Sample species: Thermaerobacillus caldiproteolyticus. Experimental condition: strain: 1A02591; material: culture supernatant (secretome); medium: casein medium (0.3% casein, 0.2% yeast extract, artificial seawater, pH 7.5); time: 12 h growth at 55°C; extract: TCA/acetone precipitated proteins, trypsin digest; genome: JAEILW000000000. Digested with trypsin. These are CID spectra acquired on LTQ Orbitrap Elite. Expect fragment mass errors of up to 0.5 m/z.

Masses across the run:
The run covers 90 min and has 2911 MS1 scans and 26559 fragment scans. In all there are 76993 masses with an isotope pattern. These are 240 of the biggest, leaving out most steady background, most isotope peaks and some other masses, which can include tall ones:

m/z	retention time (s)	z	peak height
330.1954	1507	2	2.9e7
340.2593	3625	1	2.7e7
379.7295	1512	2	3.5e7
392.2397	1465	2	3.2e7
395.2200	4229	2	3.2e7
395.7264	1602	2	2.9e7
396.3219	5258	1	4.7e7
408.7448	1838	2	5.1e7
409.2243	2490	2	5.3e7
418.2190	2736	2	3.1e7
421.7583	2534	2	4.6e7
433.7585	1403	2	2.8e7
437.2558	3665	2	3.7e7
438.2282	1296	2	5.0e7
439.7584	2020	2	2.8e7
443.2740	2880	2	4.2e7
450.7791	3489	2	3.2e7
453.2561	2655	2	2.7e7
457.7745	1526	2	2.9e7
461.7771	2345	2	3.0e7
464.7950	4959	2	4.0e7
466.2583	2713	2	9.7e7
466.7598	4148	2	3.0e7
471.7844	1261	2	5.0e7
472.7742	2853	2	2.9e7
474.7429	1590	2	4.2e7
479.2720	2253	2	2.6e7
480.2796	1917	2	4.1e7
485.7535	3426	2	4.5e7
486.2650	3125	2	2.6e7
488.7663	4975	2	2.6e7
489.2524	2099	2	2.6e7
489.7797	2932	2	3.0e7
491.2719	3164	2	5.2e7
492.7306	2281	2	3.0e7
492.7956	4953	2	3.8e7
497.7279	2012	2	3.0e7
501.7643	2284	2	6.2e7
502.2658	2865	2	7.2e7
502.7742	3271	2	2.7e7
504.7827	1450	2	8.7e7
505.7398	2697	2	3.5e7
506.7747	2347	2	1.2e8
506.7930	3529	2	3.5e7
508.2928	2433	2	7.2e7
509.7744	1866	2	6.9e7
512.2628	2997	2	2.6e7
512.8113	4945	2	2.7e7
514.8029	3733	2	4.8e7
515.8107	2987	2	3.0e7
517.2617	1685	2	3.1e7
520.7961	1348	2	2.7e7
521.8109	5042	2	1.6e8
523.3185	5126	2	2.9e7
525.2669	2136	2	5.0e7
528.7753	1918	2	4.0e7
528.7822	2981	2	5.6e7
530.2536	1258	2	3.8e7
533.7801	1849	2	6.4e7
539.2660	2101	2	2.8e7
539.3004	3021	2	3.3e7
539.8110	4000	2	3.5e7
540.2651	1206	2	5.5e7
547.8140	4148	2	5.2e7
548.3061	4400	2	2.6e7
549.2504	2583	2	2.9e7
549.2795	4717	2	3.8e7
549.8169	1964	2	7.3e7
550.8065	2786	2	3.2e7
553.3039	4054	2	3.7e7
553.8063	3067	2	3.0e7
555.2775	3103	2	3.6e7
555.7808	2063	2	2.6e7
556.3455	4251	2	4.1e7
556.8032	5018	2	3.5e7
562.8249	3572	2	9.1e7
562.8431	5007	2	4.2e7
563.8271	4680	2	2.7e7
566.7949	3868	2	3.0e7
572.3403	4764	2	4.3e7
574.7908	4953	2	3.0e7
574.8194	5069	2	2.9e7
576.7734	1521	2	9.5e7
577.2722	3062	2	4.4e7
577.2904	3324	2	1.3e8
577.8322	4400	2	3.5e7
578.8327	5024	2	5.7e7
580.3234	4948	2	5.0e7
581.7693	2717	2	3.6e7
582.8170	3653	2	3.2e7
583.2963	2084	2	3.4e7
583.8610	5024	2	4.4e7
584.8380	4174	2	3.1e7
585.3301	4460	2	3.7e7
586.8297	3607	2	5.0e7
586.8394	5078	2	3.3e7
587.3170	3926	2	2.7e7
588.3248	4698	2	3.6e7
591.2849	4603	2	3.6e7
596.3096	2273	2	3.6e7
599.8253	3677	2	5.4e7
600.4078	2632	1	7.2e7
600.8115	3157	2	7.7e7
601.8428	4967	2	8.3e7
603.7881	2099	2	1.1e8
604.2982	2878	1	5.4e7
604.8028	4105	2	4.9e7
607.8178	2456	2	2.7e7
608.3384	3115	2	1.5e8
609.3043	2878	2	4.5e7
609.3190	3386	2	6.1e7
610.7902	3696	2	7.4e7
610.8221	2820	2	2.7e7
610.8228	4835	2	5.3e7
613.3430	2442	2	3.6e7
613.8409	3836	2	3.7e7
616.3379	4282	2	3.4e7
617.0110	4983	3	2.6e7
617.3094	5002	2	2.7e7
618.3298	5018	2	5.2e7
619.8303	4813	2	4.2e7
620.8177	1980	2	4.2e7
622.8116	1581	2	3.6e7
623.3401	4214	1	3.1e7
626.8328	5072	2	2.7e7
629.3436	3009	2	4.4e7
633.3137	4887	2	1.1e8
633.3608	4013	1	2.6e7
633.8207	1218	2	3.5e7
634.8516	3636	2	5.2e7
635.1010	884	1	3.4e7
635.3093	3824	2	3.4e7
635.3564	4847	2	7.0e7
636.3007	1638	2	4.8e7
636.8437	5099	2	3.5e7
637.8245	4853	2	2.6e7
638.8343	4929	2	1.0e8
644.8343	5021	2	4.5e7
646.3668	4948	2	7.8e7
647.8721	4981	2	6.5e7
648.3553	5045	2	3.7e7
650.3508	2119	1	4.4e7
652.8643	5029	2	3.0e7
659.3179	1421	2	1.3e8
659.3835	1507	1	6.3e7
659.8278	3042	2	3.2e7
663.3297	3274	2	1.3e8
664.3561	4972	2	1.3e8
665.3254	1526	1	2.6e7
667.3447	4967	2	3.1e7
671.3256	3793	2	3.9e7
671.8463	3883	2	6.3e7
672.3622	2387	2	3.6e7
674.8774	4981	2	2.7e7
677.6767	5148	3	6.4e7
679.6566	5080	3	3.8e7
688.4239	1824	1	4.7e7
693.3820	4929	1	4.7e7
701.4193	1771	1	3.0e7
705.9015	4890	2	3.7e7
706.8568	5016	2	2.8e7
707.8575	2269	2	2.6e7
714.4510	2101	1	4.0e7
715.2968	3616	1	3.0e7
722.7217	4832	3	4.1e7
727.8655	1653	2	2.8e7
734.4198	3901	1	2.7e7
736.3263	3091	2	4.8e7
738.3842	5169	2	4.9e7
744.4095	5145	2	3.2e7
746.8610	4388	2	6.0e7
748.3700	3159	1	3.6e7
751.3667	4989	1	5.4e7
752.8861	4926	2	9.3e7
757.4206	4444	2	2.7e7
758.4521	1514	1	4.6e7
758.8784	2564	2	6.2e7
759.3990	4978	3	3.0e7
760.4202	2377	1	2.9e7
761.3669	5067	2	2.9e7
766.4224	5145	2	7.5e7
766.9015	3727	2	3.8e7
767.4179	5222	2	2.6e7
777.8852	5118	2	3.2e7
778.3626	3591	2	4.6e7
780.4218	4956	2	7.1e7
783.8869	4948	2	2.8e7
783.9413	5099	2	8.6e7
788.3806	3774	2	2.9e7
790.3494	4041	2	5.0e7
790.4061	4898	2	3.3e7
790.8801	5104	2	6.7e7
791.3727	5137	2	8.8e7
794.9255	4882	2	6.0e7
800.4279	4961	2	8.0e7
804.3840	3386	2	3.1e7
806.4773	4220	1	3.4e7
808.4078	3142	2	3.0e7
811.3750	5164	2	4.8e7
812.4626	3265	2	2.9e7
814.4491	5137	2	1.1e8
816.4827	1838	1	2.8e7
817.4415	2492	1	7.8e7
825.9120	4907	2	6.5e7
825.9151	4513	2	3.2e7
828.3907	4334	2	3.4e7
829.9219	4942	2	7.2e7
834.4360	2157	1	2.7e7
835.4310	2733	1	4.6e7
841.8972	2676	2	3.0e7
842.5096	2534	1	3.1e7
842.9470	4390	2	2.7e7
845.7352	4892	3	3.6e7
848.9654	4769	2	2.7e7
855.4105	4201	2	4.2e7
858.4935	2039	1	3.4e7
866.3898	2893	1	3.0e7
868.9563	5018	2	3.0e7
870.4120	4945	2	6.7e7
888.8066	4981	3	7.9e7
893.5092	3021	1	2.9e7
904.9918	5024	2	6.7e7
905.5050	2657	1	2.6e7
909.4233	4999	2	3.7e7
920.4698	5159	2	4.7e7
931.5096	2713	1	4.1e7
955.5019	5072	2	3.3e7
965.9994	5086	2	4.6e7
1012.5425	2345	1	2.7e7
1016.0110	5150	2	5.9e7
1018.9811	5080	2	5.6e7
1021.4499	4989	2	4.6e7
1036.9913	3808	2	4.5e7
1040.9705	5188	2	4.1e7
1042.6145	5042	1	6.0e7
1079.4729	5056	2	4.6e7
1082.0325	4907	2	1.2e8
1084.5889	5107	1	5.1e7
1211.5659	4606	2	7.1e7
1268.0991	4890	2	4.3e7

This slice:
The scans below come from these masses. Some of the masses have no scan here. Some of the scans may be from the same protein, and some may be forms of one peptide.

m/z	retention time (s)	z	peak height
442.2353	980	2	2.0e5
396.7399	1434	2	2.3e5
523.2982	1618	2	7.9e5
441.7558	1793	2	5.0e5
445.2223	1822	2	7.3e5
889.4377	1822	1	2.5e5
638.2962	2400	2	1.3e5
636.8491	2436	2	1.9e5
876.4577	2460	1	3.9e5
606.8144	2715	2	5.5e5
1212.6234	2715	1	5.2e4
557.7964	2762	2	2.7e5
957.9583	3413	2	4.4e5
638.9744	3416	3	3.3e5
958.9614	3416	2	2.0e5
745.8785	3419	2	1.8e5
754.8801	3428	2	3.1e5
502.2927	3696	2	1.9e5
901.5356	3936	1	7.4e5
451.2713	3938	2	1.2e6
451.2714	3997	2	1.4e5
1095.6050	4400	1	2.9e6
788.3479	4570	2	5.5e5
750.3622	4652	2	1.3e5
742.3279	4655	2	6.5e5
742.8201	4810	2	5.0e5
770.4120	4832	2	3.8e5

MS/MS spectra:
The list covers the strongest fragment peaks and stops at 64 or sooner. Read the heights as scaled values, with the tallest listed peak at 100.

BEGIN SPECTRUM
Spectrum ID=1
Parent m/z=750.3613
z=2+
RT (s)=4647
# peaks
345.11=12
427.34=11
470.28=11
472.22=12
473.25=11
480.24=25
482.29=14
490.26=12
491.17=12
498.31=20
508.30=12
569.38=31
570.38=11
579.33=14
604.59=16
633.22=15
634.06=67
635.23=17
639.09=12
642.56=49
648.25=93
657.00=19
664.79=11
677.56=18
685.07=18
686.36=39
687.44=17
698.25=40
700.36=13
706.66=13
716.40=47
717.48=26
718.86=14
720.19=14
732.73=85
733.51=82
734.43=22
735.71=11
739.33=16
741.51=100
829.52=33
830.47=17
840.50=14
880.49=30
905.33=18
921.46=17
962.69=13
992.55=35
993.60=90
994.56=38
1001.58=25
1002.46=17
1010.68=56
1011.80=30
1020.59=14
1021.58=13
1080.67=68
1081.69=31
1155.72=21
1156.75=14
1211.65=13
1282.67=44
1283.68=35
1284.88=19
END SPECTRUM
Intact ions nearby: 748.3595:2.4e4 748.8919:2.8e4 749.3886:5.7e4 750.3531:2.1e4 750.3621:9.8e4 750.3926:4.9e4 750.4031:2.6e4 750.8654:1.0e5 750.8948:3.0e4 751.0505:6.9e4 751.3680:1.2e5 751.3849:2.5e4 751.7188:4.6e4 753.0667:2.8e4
Peak assignments: 480.24 = y4; 579.33 = y5; 716.40 = y6; 829.52 = y7; 992.55 = y8; 1155.72 = y9; 1283.68 = y10; 642.56 = y10^2+; 345.11 = b3; 508.30 = b4; 921.46 = b7; 1020.59 = b8; 1282.67 = b10; 490.26 = b4-H2O; 741.51 = precursor-H2O^2+; 717.48 = y6 isotope; 830.47 = y7 isotope; 1156.75 = y9 isotope
Sequence: TDQYYLHVFDAK (near certain)
From: Alpha-amylase (HNR31_001529, A0A7V9Z642, Thermaerobacillus caldiproteolyticus)

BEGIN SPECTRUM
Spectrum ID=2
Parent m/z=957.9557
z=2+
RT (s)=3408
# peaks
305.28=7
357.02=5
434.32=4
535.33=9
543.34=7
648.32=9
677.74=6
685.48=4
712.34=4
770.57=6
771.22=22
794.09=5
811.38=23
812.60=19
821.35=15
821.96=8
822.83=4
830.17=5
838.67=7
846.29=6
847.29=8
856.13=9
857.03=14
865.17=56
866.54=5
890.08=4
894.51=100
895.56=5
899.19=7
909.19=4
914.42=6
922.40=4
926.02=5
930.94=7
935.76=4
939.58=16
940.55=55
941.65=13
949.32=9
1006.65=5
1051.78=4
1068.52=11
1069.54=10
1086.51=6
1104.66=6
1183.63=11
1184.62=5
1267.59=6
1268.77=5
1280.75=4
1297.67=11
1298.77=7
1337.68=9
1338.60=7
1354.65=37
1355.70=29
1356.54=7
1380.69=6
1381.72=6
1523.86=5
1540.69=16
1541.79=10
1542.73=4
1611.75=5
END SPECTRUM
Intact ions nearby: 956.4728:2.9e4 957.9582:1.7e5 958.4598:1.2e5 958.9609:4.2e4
Peak assignments: 305.28 = y3; 434.32 = y4; 535.33 = y5; 648.32 = y6; 811.38 = y7; 940.55 = y8; 1068.52 = y9; 1183.63 = y10; 1297.67 = y11; 1354.65 = y12; 677.74 = y12^2+; 1540.69 = y13; 771.22 = y13^2+; 821.35 = y14^2+; 865.17 = y15^2+; 914.42 = y16^2+; 847.29 = b8; 1267.59 = b11; 1380.69 = b12; 922.40 = y8-H2O; 1337.68 = y12-NH3; 856.13 = y15-H2O^2+; 357.02 = b4-H2O; 543.34 = b5-H2O; 1086.51 = b10-H2O; 941.65 = y8 isotope; 1184.62 = y10 isotope; 1268.77 = b11 isotope; 1298.77 = y11 isotope; 1338.60 = y12-NH3 isotope; 1355.70 = y12 isotope; 1381.72 = b12 isotope; 1541.79 = y13 isotope
Sequence: SVSTWGNDKEYLTESAK (near certain)
From: Alpha-amylase (HNR31_001529, A0A7V9Z642, Thermaerobacillus caldiproteolyticus)

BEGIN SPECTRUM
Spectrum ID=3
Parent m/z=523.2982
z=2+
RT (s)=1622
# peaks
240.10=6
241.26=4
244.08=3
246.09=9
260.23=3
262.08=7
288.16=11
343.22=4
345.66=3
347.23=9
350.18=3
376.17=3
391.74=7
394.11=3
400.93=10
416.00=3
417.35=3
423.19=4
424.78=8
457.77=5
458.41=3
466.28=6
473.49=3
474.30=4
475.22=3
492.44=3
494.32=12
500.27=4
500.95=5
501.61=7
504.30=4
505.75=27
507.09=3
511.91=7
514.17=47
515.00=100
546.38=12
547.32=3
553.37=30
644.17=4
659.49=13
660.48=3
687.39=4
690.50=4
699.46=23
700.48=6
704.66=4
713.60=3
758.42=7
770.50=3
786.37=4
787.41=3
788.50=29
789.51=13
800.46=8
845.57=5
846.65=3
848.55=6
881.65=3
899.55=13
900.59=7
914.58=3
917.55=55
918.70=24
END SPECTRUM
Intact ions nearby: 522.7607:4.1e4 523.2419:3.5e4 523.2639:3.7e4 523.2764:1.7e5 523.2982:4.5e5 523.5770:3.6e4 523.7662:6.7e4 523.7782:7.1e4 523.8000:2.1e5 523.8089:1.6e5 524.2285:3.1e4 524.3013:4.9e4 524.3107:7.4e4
Peak assignments: 260.23 = y2; 347.23 = y3; 546.38 = y5; 659.49 = y6; 788.50 = y7; 917.55 = y8; 500.27 = b4; 699.46 = b6; 786.37 = b7; 899.55 = b8; 458.41 = y4-NH3; 770.50 = y7-H2O; 240.10 = b2-H2O; 553.37 = b5-H2O; 758.42 = a7; 514.17 = precursor-H2O^2+; 547.32 = y5 isotope; 660.48 = y6 isotope; 700.48 = b6 isotope; 789.51 = y7 isotope; 918.70 = y8 isotope
Sequence: KEEIAQSLK (near certain)
From: MarR family 2-MHQ and catechol resistance regulon transcriptional repressor (HNR31_001023, A0A7W0BXQ8, Thermaerobacillus caldiproteolyticus)

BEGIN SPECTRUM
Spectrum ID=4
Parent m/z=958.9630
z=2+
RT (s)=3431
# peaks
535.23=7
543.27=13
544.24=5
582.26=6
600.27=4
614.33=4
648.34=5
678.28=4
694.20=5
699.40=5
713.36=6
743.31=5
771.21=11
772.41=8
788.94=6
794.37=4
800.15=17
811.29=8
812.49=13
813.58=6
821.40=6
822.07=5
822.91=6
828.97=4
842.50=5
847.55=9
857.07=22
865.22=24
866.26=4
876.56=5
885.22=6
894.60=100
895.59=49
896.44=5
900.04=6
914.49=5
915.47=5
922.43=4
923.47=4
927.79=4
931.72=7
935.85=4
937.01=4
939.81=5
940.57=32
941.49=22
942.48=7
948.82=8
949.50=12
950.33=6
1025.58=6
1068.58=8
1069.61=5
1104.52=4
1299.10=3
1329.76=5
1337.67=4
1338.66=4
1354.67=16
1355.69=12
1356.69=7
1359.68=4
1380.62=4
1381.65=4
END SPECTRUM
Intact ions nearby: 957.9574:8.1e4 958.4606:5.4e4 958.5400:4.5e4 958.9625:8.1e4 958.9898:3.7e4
Peak assignments: 535.23 = y5; 648.34 = y6; 811.29 = y7; 940.57 = y8; 1068.58 = y9; 1354.67 = y12; 771.21 = y13^2+; 865.22 = y15^2+; 847.55 = b8; 1104.52 = b10; 1380.62 = b12; 794.37 = y7-NH3; 922.43 = y8-H2O; 923.47 = y8-NH3; 1337.67 = y12-NH3; 812.49 = y14-H2O^2+; 543.27 = b5-H2O; 600.27 = b6-H2O; 544.24 = b5-H2O isotope; 941.49 = y8 isotope; 1069.61 = y9 isotope; 1338.66 = y12-NH3 isotope; 1355.69 = y12 isotope; 1381.65 = b12 isotope
Sequence: SVSTWGNDKEYLTESAK selected as M+2 (near certain)
From: Alpha-amylase (HNR31_001529, A0A7V9Z642, Thermaerobacillus caldiproteolyticus)

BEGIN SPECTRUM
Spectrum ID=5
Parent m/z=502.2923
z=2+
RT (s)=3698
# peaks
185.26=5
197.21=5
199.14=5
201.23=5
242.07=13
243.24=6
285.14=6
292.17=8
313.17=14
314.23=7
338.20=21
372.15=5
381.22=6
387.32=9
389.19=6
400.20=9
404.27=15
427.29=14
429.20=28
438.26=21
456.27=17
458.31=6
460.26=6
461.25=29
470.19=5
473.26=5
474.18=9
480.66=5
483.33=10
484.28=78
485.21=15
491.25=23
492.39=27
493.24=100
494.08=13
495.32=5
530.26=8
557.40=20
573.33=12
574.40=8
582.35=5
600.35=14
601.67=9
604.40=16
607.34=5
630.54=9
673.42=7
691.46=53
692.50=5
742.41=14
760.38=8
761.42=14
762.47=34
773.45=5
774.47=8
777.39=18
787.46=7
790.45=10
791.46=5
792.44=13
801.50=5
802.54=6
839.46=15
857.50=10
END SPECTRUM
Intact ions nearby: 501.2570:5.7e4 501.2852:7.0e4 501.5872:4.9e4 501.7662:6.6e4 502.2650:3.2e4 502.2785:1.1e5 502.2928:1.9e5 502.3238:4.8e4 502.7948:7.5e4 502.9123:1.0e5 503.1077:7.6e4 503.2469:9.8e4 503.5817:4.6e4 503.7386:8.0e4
Peak assignments: 404.27 = y4; 491.25 = y5; 604.40 = y6; 691.46 = y7; 762.47 = y8; 438.26 = y9^2+; 242.07 = b3; 313.17 = b4; 400.20 = b5; 600.35 = b7; 857.50 = b10; 201.23 = y2-NH3; 473.26 = y5-H2O; 673.42 = y7-H2O; 582.35 = b7-H2O; 839.46 = b10-H2O; 285.14 = a4; 493.24 = precursor-H2O^2+; 692.50 = y7 isotope
Sequence: GALASLSSVAK (near certain)
From: Formate acetyltransferase (HNR31_001157, A0A7V9Z5G4, Thermaerobacillus caldiproteolyticus)

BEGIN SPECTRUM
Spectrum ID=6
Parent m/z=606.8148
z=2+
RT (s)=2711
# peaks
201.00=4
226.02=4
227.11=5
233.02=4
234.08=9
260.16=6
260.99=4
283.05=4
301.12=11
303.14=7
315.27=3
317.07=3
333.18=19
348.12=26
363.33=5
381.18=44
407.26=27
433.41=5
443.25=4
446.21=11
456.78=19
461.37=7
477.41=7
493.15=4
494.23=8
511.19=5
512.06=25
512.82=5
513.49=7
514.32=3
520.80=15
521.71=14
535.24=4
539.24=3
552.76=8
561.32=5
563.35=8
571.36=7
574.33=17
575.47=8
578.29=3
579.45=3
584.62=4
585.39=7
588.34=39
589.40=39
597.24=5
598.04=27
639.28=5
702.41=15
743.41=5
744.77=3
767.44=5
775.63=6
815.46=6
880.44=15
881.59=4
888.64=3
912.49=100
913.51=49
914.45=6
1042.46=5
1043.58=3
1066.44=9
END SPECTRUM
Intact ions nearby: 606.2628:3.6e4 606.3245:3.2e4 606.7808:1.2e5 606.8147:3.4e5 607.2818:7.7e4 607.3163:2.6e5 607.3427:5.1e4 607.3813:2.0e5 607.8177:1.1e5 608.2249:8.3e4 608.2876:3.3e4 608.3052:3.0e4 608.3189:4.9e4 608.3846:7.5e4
Peak assignments: 333.18 = y3; 446.21 = y4; 574.33 = y5; 702.41 = y6; 815.46 = y7; 912.49 = y8; 456.78 = y8^2+; 520.80 = y9^2+; 578.29 = y10^2+; 301.12 = b3; 511.19 = b5; 639.28 = b6; 767.44 = b7; 880.44 = b8; 1066.44 = b10; 283.05 = b3-H2O; 381.18 = b4-NH3; 493.15 = b5-H2O; 494.23 = b5-NH3; 598.04 = precursor-H2O^2+; 575.47 = y5 isotope; 881.59 = b8 isotope; 913.51 = y8 isotope
Sequence: GDQPLQQIGEK (near certain)
From: MarR family 2-MHQ and catechol resistance regulon transcriptional repressor (HNR31_001023, A0A7W0BXQ8, Thermaerobacillus caldiproteolyticus)

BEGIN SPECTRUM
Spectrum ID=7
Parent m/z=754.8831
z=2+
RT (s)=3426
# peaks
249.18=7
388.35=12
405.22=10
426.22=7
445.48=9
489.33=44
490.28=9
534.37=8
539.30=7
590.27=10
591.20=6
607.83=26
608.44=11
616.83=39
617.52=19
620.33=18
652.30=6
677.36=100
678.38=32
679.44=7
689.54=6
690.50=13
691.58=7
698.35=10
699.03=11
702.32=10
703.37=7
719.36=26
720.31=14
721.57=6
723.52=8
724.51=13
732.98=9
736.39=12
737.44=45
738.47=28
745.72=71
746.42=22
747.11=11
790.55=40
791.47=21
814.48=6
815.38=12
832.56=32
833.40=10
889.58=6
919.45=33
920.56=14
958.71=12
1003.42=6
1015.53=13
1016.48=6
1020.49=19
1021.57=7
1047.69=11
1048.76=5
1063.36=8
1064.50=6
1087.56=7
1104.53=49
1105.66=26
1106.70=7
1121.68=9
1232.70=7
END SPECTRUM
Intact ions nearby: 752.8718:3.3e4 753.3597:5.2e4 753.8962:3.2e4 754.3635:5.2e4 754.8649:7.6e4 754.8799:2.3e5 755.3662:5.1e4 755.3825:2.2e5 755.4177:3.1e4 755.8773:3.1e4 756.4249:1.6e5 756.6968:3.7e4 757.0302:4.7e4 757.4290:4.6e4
Peak assignments: 489.33 = y4; 620.33 = y5; 677.36 = y6; 790.55 = y7; 919.45 = y8; 1047.69 = y9; 1104.53 = y10; 1232.70 = y11; 616.83 = y11^2+; 698.35 = y12^2+; 405.22 = b3; 590.27 = b5; 719.36 = b6; 832.56 = b7; 889.58 = b8; 1020.49 = b9; 1121.68 = b10; 1087.56 = y10-NH3; 607.83 = y11-H2O^2+; 689.54 = y12-H2O^2+; 702.32 = b6-NH3; 814.48 = b7-H2O; 815.38 = b7-NH3; 1003.42 = b9-NH3; 249.18 = a2; 388.35 = y3 or b3-NH3; 745.72 = precursor-H2O^2+; 490.28 = y4 isotope; 678.38 = y6 isotope; 720.31 = b6 isotope; 791.47 = y7 isotope; 833.40 = b7 isotope; 920.56 = y8 isotope; 1021.57 = b9 isotope; 1048.76 = y9 isotope; 1105.66 = y10 isotope
Sequence: IYQGQEIGMTNVR (near certain)
From: Alpha-amylase (HNR31_001529, A0A7V9Z642, Thermaerobacillus caldiproteolyticus)

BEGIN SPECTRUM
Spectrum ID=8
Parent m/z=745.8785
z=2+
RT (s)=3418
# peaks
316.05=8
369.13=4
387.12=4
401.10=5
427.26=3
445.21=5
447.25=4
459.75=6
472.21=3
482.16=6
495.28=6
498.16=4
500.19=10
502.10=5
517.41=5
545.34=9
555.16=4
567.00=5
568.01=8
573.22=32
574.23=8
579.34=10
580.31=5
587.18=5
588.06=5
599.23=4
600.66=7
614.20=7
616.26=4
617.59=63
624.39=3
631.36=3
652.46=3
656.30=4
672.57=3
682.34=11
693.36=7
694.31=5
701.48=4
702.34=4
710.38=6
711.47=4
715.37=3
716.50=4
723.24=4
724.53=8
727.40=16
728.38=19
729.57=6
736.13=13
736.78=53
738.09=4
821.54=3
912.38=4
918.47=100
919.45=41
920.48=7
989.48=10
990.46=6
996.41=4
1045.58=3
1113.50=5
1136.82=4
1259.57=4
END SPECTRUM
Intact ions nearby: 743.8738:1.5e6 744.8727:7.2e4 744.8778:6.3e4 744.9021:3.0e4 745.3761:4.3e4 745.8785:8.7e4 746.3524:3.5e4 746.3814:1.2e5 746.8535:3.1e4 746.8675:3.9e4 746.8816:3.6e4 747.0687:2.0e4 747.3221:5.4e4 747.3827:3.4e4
Peak assignments: 369.13 = y3; 482.16 = y4; 579.34 = y5; 693.36 = y6; 821.54 = y8; 918.47 = y9; 459.75 = y9^2+; 989.48 = y10; 495.28 = y10^2+; 617.59 = y12^2+; 682.34 = y13^2+; 573.22 = b6; 727.40 = b8; 912.38 = b10; 1259.57 = b13; 555.16 = b6-H2O; 545.34 = a6; 736.78 = precursor-H2O^2+; 574.23 = b6 isotope; 580.31 = y5 isotope; 919.45 = y9 isotope; 990.46 = y10 isotope
Sequence: AGEPFAPGANPLHGR (near certain)
From: Formate acetyltransferase (HNR31_001157, A0A7V9Z5G4, Thermaerobacillus caldiproteolyticus)

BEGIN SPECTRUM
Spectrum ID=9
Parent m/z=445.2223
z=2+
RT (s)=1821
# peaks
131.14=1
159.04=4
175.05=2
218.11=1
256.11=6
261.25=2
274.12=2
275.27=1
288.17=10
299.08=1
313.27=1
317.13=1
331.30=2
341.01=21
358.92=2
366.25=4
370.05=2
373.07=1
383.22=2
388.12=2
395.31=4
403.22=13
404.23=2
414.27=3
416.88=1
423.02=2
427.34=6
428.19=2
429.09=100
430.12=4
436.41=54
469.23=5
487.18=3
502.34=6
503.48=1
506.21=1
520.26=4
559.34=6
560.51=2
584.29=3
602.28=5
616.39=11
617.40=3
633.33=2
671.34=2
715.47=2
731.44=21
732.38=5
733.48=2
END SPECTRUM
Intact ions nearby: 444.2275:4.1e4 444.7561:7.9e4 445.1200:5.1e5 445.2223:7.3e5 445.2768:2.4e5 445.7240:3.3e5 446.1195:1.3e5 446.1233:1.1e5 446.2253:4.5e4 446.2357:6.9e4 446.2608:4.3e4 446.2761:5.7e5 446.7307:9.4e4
Peak assignments: 288.17 = y2; 403.22 = y3; 502.34 = y4; 559.34 = y5; 616.39 = y6; 731.44 = y7; 366.25 = y7^2+; 159.04 = b2; 331.30 = b4; 487.18 = b6; 602.28 = b7; 256.11 = b3-H2O; 469.23 = b6-H2O; 584.29 = b7-H2O; 436.41 = precursor-H2O^2+; 404.23 = y3 isotope; 503.48 = y4 isotope; 560.51 = y5 isotope; 617.40 = y6 isotope; 732.38 = y7 isotope
Sequence: GTDGGVDIR (near certain)
From: Alpha-amylase (HNR31_001529, A0A7V9Z642, Thermaerobacillus caldiproteolyticus)

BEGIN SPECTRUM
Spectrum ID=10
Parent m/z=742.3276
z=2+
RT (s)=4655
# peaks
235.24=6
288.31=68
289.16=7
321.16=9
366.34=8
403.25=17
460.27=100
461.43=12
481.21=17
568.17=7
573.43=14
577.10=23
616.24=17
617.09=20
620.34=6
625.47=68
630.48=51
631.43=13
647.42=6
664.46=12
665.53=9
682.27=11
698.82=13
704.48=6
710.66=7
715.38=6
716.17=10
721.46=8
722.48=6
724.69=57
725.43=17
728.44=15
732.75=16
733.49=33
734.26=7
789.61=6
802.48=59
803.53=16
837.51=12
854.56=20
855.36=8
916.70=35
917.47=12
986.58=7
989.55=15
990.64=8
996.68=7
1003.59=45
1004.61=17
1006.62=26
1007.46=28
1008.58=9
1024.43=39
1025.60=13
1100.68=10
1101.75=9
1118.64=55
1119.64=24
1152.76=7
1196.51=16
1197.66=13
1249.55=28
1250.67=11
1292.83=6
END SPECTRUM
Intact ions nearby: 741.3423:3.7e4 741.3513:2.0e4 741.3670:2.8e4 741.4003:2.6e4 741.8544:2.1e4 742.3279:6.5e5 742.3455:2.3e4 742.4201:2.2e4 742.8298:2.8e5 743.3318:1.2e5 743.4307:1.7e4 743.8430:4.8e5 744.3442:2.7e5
Peak assignments: 288.31 = y2; 403.25 = y3; 460.27 = y4; 573.43 = y5; 630.48 = y6; 802.48 = y8; 916.70 = y9; 1003.59 = y10; 1118.64 = y11; 1249.55 = y12; 625.47 = y12^2+; 698.82 = y13^2+; 235.24 = b2; 366.34 = b3; 481.21 = b4; 568.17 = b5; 682.27 = b6; 854.56 = b8; 1024.43 = b10; 1196.51 = b12; 728.44 = y7-NH3; 986.58 = y10-NH3; 664.46 = b6-H2O; 721.46 = b7-H2O; 1006.62 = b10-H2O; 1007.46 = b10-NH3; 733.49 = precursor-H2O^2+; 461.43 = y4 isotope; 631.43 = y6 isotope; 803.53 = y8 isotope; 1004.61 = y10 isotope; 1008.58 = b10-NH3 isotope; 1025.60 = b10 isotope; 1119.64 = y11 isotope; 1197.66 = b12 isotope; 1250.67 = y12 isotope
Sequence: SFMDSNGDGIGDLR (near certain)
From: Alpha-amylase (HNR31_001529, A0A7V9Z642, Thermaerobacillus caldiproteolyticus)

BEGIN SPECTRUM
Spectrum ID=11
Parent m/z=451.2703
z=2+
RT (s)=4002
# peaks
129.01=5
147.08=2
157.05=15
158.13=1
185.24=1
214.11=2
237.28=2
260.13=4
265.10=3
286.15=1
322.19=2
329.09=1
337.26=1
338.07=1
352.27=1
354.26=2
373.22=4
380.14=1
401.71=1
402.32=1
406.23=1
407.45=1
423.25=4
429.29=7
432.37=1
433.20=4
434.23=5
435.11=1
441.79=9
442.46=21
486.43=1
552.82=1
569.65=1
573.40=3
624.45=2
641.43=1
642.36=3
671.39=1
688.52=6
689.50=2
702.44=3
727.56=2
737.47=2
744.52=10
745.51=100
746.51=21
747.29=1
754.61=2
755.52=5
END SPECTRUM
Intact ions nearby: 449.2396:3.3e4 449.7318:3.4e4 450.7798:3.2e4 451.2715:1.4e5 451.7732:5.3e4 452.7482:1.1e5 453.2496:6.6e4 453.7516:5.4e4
Peak assignments: 147.08 = y1; 260.13 = y2; 373.22 = y3; 573.40 = y5; 642.36 = b6; 129.01 = y1-H2O; 737.47 = b7-H2O; 442.46 = precursor-H2O^2+
Sequence: EQAISLLK (likely)
From: MarR family 2-MHQ and catechol resistance regulon transcriptional repressor (HNR31_001023, A0A7W0BXQ8, Thermaerobacillus caldiproteolyticus), if the peptide is right

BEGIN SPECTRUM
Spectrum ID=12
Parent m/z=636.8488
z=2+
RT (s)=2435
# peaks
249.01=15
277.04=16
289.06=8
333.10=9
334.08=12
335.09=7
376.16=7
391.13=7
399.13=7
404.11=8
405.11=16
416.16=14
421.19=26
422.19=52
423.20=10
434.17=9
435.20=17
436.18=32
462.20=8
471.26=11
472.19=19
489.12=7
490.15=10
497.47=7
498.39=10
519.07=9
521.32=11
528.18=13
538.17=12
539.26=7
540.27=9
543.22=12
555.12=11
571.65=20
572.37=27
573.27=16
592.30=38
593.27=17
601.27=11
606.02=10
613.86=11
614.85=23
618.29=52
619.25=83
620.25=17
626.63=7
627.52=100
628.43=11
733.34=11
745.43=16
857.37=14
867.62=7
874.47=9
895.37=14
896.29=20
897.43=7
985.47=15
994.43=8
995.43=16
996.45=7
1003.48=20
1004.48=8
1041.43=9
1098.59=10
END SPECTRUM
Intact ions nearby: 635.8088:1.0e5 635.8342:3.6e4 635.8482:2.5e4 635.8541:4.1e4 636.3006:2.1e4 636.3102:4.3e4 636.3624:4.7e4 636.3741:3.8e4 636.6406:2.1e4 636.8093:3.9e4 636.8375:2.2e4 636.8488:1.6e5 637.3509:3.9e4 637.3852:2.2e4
Peak assignments: 416.16 = y3; 745.43 = y6; 874.47 = y7; 1003.48 = y8; 528.18 = b4; 857.37 = b7; 985.47 = b8; 1098.59 = b9; 627.52 = precursor-H2O^2+; 1004.48 = y8 isotope
Sequence: LREEISEQIR (near certain)
From: Formate acetyltransferase (HNR31_001157, A0A7V9Z5G4, Thermaerobacillus caldiproteolyticus)

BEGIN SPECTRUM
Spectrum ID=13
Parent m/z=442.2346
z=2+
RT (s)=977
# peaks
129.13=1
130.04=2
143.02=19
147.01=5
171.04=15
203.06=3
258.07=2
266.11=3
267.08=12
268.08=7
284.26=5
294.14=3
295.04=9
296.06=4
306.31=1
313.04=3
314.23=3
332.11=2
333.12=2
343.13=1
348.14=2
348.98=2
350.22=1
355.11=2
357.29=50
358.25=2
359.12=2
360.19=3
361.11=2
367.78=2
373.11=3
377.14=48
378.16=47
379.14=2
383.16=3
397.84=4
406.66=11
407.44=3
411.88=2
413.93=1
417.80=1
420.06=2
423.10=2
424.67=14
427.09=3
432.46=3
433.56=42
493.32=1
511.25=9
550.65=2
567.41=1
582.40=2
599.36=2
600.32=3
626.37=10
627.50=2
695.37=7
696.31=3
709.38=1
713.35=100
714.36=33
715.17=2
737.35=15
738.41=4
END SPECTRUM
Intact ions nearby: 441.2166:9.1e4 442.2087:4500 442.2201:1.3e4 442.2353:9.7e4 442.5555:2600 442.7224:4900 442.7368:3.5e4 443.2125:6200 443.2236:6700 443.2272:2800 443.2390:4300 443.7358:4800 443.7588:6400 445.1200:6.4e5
Peak assignments: 147.01 = y1; 284.26 = y2; 383.16 = y3; 511.25 = y4; 626.37 = y5; 713.35 = y6; 357.29 = y6^2+; 406.66 = y7^2+; 171.04 = b2; 258.07 = b3; 373.11 = b4; 600.32 = b6; 737.35 = b7; 130.04 = y1-NH3; 266.11 = y2-H2O; 267.08 = y2-NH3; 695.37 = y6-H2O; 355.11 = b4-H2O; 143.02 = a2; 433.56 = precursor-H2O^2+; 627.50 = y5 isotope; 714.36 = y6 isotope; 738.41 = b7 isotope
Sequence: AVSDQVHK (near certain)
From: MarR family 2-MHQ and catechol resistance regulon transcriptional repressor (HNR31_001023, A0A7W0BXQ8, Thermaerobacillus caldiproteolyticus)

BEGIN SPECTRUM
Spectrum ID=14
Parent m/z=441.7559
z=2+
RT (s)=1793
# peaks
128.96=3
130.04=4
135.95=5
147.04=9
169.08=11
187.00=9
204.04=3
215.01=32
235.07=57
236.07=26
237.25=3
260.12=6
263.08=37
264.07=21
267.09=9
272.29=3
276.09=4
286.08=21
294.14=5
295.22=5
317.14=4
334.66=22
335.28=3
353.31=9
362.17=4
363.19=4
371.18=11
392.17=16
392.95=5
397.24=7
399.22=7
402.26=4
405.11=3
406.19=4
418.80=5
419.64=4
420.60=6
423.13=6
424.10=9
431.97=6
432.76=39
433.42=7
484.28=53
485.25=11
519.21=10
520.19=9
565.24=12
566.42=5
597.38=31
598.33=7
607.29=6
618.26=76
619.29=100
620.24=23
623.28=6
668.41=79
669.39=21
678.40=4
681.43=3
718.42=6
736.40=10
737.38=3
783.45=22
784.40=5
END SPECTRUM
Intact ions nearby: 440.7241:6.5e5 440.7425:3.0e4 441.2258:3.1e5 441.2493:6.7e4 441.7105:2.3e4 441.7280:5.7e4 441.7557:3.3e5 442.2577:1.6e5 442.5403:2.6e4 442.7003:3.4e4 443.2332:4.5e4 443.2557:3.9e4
Peak assignments: 147.04 = y1; 260.12 = y2; 397.24 = y3; 484.28 = y4; 597.38 = y5; 668.41 = y6; 334.66 = y6^2+; 783.45 = y7; 392.17 = y7^2+; 215.01 = b2; 286.08 = b3; 399.22 = b4; 623.28 = b6; 736.40 = b7; 130.04 = y1-NH3; 718.42 = b7-H2O; 187.00 = a2; 371.18 = a4; 432.76 = precursor-H2O^2+; 485.25 = y4 isotope; 598.33 = y5 isotope; 669.39 = y6 isotope; 737.38 = b7 isotope; 784.40 = y7 isotope
Sequence: VDAISHIK (near certain)
From: Alpha-amylase (HNR31_001529, A0A7V9Z642, Thermaerobacillus caldiproteolyticus)

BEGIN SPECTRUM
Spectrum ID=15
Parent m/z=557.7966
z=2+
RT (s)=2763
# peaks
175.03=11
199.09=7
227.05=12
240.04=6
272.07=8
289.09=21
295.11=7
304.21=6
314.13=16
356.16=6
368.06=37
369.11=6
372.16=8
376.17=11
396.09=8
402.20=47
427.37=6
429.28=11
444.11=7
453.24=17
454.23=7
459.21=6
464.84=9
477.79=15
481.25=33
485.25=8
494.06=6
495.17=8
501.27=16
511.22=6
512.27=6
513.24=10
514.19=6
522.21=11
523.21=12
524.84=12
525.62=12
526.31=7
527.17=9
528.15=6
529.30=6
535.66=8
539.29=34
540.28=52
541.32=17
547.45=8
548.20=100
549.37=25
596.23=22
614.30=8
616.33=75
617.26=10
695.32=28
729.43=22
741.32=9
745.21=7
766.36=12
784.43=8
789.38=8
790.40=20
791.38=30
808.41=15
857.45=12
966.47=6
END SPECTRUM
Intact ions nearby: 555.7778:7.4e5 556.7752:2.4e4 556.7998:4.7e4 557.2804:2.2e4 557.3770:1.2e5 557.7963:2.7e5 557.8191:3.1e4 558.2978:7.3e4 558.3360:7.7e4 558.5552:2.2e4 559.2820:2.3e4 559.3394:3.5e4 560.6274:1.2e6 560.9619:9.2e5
Peak assignments: 175.03 = y1; 289.09 = y2; 402.20 = y3; 501.27 = y4; 616.33 = y5; 729.43 = y6; 857.45 = y7; 429.28 = y7^2+; 614.30 = b5; 272.07 = y2-NH3; 240.04 = b2-H2O; 368.06 = b3-H2O; 481.25 = b4-H2O; 596.23 = b5-H2O; 695.32 = b6-H2O; 808.41 = b7-H2O; 617.26 = y5 isotope
Sequence: EQQIDVINR (near certain)
From: Formate acetyltransferase (HNR31_001157, A0A7V9Z5G4, Thermaerobacillus caldiproteolyticus)

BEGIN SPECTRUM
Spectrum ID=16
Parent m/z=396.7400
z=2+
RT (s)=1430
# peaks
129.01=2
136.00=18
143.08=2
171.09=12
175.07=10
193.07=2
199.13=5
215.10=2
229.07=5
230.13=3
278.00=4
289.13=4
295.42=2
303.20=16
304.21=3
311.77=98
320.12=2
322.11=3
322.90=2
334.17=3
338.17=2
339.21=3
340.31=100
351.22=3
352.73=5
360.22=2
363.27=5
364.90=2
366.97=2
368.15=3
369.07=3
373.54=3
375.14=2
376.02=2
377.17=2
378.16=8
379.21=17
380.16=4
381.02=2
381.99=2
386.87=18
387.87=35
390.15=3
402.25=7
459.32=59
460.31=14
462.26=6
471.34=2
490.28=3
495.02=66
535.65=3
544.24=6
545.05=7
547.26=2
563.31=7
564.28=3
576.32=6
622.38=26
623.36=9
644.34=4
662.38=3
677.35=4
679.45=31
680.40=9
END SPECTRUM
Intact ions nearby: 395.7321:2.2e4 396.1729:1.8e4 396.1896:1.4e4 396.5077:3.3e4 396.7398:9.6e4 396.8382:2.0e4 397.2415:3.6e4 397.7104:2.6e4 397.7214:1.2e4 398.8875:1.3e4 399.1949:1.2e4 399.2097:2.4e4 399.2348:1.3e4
Peak assignments: 175.07 = y1; 303.20 = y2; 402.25 = y3; 459.32 = y4; 622.38 = y5; 311.77 = y5^2+; 679.45 = y6; 340.31 = y6^2+; 171.09 = b2; 334.17 = b3; 490.28 = b5; 662.38 = y6-NH3; 143.08 = a2; 387.87 = precursor-H2O^2+; 136.00 = imm(Y); 460.31 = y4 isotope; 623.36 = y5 isotope; 680.40 = y6 isotope
Sequence: LGYGVKR (near certain)
From: MarR family 2-MHQ and catechol resistance regulon transcriptional repressor (HNR31_001023, A0A7W0BXQ8, Thermaerobacillus caldiproteolyticus)

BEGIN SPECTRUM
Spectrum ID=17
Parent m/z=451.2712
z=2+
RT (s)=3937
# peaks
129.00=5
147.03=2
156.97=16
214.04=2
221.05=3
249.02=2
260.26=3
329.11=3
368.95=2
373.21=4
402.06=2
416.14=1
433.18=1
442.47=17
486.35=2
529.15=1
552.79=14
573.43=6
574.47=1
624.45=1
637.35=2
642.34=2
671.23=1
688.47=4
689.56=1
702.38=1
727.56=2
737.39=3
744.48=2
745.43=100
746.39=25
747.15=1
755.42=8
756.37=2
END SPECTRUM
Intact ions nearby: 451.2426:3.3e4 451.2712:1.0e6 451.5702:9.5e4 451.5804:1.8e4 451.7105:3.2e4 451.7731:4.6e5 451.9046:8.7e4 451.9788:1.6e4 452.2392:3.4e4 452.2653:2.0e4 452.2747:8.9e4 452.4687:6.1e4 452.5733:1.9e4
Peak assignments: 147.03 = y1; 260.26 = y2; 373.21 = y3; 573.43 = y5; 329.11 = b3; 642.34 = b6; 755.42 = b7; 129.00 = y1-H2O; 737.39 = b7-H2O; 442.47 = precursor-H2O^2+; 574.47 = y5 isotope; 756.37 = b7 isotope
Sequence: EQAISLLK (very likely)
From: MarR family 2-MHQ and catechol resistance regulon transcriptional repressor (HNR31_001023, A0A7W0BXQ8, Thermaerobacillus caldiproteolyticus)

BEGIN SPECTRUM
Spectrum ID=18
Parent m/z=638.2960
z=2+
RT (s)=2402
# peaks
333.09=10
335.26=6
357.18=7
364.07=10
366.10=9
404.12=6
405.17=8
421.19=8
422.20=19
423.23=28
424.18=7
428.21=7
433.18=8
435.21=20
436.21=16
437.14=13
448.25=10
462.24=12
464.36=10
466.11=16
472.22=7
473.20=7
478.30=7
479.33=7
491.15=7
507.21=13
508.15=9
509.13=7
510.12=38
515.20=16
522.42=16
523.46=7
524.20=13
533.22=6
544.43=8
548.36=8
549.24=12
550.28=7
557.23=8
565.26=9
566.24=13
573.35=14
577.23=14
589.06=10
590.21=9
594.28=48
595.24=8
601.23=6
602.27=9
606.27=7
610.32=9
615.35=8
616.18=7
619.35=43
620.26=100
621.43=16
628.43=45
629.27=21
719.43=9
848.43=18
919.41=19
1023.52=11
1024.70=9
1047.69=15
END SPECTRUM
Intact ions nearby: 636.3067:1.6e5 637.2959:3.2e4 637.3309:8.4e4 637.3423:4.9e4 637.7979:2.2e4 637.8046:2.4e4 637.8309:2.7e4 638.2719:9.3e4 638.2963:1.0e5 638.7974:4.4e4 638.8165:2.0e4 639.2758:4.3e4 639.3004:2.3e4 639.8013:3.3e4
Peak assignments: 333.09 = y3; 404.12 = y4; 719.43 = y6; 848.43 = y7; 919.41 = y8; 1047.69 = y9; 589.06 = y10^2+; 357.18 = b3; 428.21 = b4; 557.23 = b5; 573.35 = y5-NH3
Sequence: VEQAEEWAGEK (very likely)
From: Alpha-amylase (HNR31_001529, A0A7V9Z642, Thermaerobacillus caldiproteolyticus)

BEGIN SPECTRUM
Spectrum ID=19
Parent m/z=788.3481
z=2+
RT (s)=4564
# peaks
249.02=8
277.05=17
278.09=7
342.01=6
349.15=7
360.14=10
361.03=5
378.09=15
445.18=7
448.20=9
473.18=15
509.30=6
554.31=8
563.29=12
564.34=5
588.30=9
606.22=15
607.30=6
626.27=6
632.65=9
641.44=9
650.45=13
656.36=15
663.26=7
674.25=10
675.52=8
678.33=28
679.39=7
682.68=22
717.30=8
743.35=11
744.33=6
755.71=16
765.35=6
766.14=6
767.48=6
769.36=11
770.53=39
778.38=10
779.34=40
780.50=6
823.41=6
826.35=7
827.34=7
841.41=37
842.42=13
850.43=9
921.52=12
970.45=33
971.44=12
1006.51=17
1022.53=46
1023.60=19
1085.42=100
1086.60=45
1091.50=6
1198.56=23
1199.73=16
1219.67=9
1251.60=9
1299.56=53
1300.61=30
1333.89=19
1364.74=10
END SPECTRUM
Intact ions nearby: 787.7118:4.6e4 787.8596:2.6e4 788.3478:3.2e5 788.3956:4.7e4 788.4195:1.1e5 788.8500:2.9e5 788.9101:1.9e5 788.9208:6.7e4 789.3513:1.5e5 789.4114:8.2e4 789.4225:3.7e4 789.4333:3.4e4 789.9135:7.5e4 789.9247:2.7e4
Peak assignments: 278.09 = y2; 349.15 = y3; 448.20 = y4; 563.29 = y5; 678.33 = y6; 841.41 = y7; 970.45 = y8; 1085.42 = y9; 1198.56 = y10; 1299.56 = y11; 650.45 = y11^2+; 277.05 = b2; 378.09 = b3; 606.22 = b5; 823.41 = y7-H2O; 641.44 = y11-H2O^2+; 360.14 = b3-H2O; 473.18 = b4-H2O; 588.30 = b5-H2O; 717.30 = b6-H2O; 249.02 = a2; 779.34 = precursor-H2O^2+; 564.34 = y5 isotope; 607.30 = b5 isotope; 679.39 = y6 isotope; 842.42 = y7 isotope; 971.44 = y8 isotope; 1086.60 = y9 isotope; 1199.73 = y10 isotope; 1300.61 = y11 isotope
Sequence: FETIDEYDDVAMK (near certain)
From: Alpha-amylase (HNR31_001529, A0A7V9Z642, Thermaerobacillus caldiproteolyticus)

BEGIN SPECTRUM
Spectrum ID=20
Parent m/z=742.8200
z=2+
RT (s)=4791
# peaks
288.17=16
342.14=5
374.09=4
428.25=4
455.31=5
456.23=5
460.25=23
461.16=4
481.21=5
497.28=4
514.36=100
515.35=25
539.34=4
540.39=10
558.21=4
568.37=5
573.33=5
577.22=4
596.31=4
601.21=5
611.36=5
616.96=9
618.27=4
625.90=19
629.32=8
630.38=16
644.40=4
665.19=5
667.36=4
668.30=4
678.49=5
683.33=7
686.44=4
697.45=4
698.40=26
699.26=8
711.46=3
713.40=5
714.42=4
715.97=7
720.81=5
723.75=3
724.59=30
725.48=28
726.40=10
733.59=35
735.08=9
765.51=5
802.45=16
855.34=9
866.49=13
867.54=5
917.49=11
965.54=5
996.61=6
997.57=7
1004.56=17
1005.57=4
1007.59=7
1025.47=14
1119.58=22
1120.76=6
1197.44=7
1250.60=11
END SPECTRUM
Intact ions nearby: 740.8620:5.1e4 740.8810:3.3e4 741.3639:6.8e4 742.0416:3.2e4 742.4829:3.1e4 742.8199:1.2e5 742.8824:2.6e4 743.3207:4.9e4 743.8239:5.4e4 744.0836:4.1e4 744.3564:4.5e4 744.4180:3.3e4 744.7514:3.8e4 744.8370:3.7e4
Relative to scan 10, this peptide measures about 0.98 Da heavier. Shared peaks include scan 10's b4, b5, y2, y4, y5, y6, y8 and y12^2+.
Peak assignments: 288.17 = y2; 460.25 = y4; 573.33 = y5; 630.38 = y6; 802.45 = y8; 917.49 = y9; 1004.56 = y10; 1119.58 = y11; 1250.60 = y12; 625.90 = y12^2+; 481.21 = b4; 568.37 = b5; 683.33 = b6; 855.34 = b8; 1025.47 = b10; 1197.44 = b12; 616.96 = y12-H2O^2+; 665.19 = b6-H2O; 540.39 = a5; 733.59 = precursor-H2O^2+; 461.16 = y4 isotope; 1005.57 = y10 isotope; 1120.76 = y11 isotope
Sequence: SFMDSN[+0.9840]GDGIGDLR (near certain)
From: Alpha-amylase (HNR31_001529, A0A7V9Z642, Thermaerobacillus caldiproteolyticus)

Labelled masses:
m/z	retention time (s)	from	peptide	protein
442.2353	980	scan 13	AVSDQVHK	MarR family 2-MHQ and catechol resistance regulon transcriptional repressor (A0A7W0BXQ8)
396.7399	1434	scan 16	LGYGVKR	MarR family 2-MHQ and catechol resistance regulon transcriptional repressor (A0A7W0BXQ8)
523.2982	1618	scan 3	KEEIAQSLK	MarR family 2-MHQ and catechol resistance regulon transcriptional repressor (A0A7W0BXQ8)
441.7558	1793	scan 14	VDAISHIK	Alpha-amylase (A0A7V9Z642)
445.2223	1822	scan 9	GTDGGVDIR	Alpha-amylase (A0A7V9Z642)
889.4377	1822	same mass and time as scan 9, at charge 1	GTDGGVDIR	Alpha-amylase (A0A7V9Z642)
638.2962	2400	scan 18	VEQAEEWAGEK	Alpha-amylase (A0A7V9Z642)
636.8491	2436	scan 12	LREEISEQIR	Formate acetyltransferase (A0A7V9Z5G4)
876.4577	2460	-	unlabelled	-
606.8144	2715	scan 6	GDQPLQQIGEK	MarR family 2-MHQ and catechol resistance regulon transcriptional repressor (A0A7W0BXQ8)
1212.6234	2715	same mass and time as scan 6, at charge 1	GDQPLQQIGEK	MarR family 2-MHQ and catechol resistance regulon transcriptional repressor (A0A7W0BXQ8)
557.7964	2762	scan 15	EQQIDVINR	Formate acetyltransferase (A0A7V9Z5G4)
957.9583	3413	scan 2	SVSTWGNDKEYLTESAK	Alpha-amylase (A0A7V9Z642)
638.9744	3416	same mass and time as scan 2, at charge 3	SVSTWGNDKEYLTESAK	Alpha-amylase (A0A7V9Z642)
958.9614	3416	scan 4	SVSTWGNDKEYLTESAK selected as M+2	Alpha-amylase (A0A7V9Z642)
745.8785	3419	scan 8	AGEPFAPGANPLHGR	Formate acetyltransferase (A0A7V9Z5G4)
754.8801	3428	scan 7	IYQGQEIGMTNVR	Alpha-amylase (A0A7V9Z642)
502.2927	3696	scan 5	GALASLSSVAK	Formate acetyltransferase (A0A7V9Z5G4)
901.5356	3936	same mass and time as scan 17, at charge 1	EQAISLLK	MarR family 2-MHQ and catechol resistance regulon transcriptional repressor (A0A7W0BXQ8)
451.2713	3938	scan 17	EQAISLLK	MarR family 2-MHQ and catechol resistance regulon transcriptional repressor (A0A7W0BXQ8)
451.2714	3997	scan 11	EQAISLLK (uncertain)	MarR family 2-MHQ and catechol resistance regulon transcriptional repressor (A0A7W0BXQ8), if the peptide is right
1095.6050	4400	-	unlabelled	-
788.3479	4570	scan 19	FETIDEYDDVAMK	Alpha-amylase (A0A7V9Z642)
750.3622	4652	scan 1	TDQYYLHVFDAK	Alpha-amylase (A0A7V9Z642)
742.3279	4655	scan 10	SFMDSNGDGIGDLR	Alpha-amylase (A0A7V9Z642)
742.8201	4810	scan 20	SFMDSN[+0.9840]GDGIGDLR	Alpha-amylase (A0A7V9Z642)
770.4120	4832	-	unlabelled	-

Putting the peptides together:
- Scans 1, 2, 4, 7, 9, 10, 14, 18, 19 and 20: 8 peptides of Alpha-amylase (HNR31_001529, A0A7V9Z642, Thermaerobacillus caldiproteolyticus). These scans cover residues 18-31, 155-166, 198-205, 262-272, 291-299, 330-346 and 361-386 of its 554 residues.
- Scans 3, 6, 13, 16 and 17: 5 peptides of MarR family 2-MHQ and catechol resistance regulon transcriptional repressor (HNR31_001023, A0A7W0BXQ8, Thermaerobacillus caldiproteolyticus). These scans cover residues 4-12, 23-30, 52-62, 131-138 and 140-146 of its 146 residues. Scan 11 may belong here too.
- Scans 5, 8, 12 and 15: 4 peptides of Formate acetyltransferase (HNR31_001157, A0A7V9Z5G4, Thermaerobacillus caldiproteolyticus). These scans cover residues 218-227, 623-637, 641-651 and 738-746 of its 752 residues.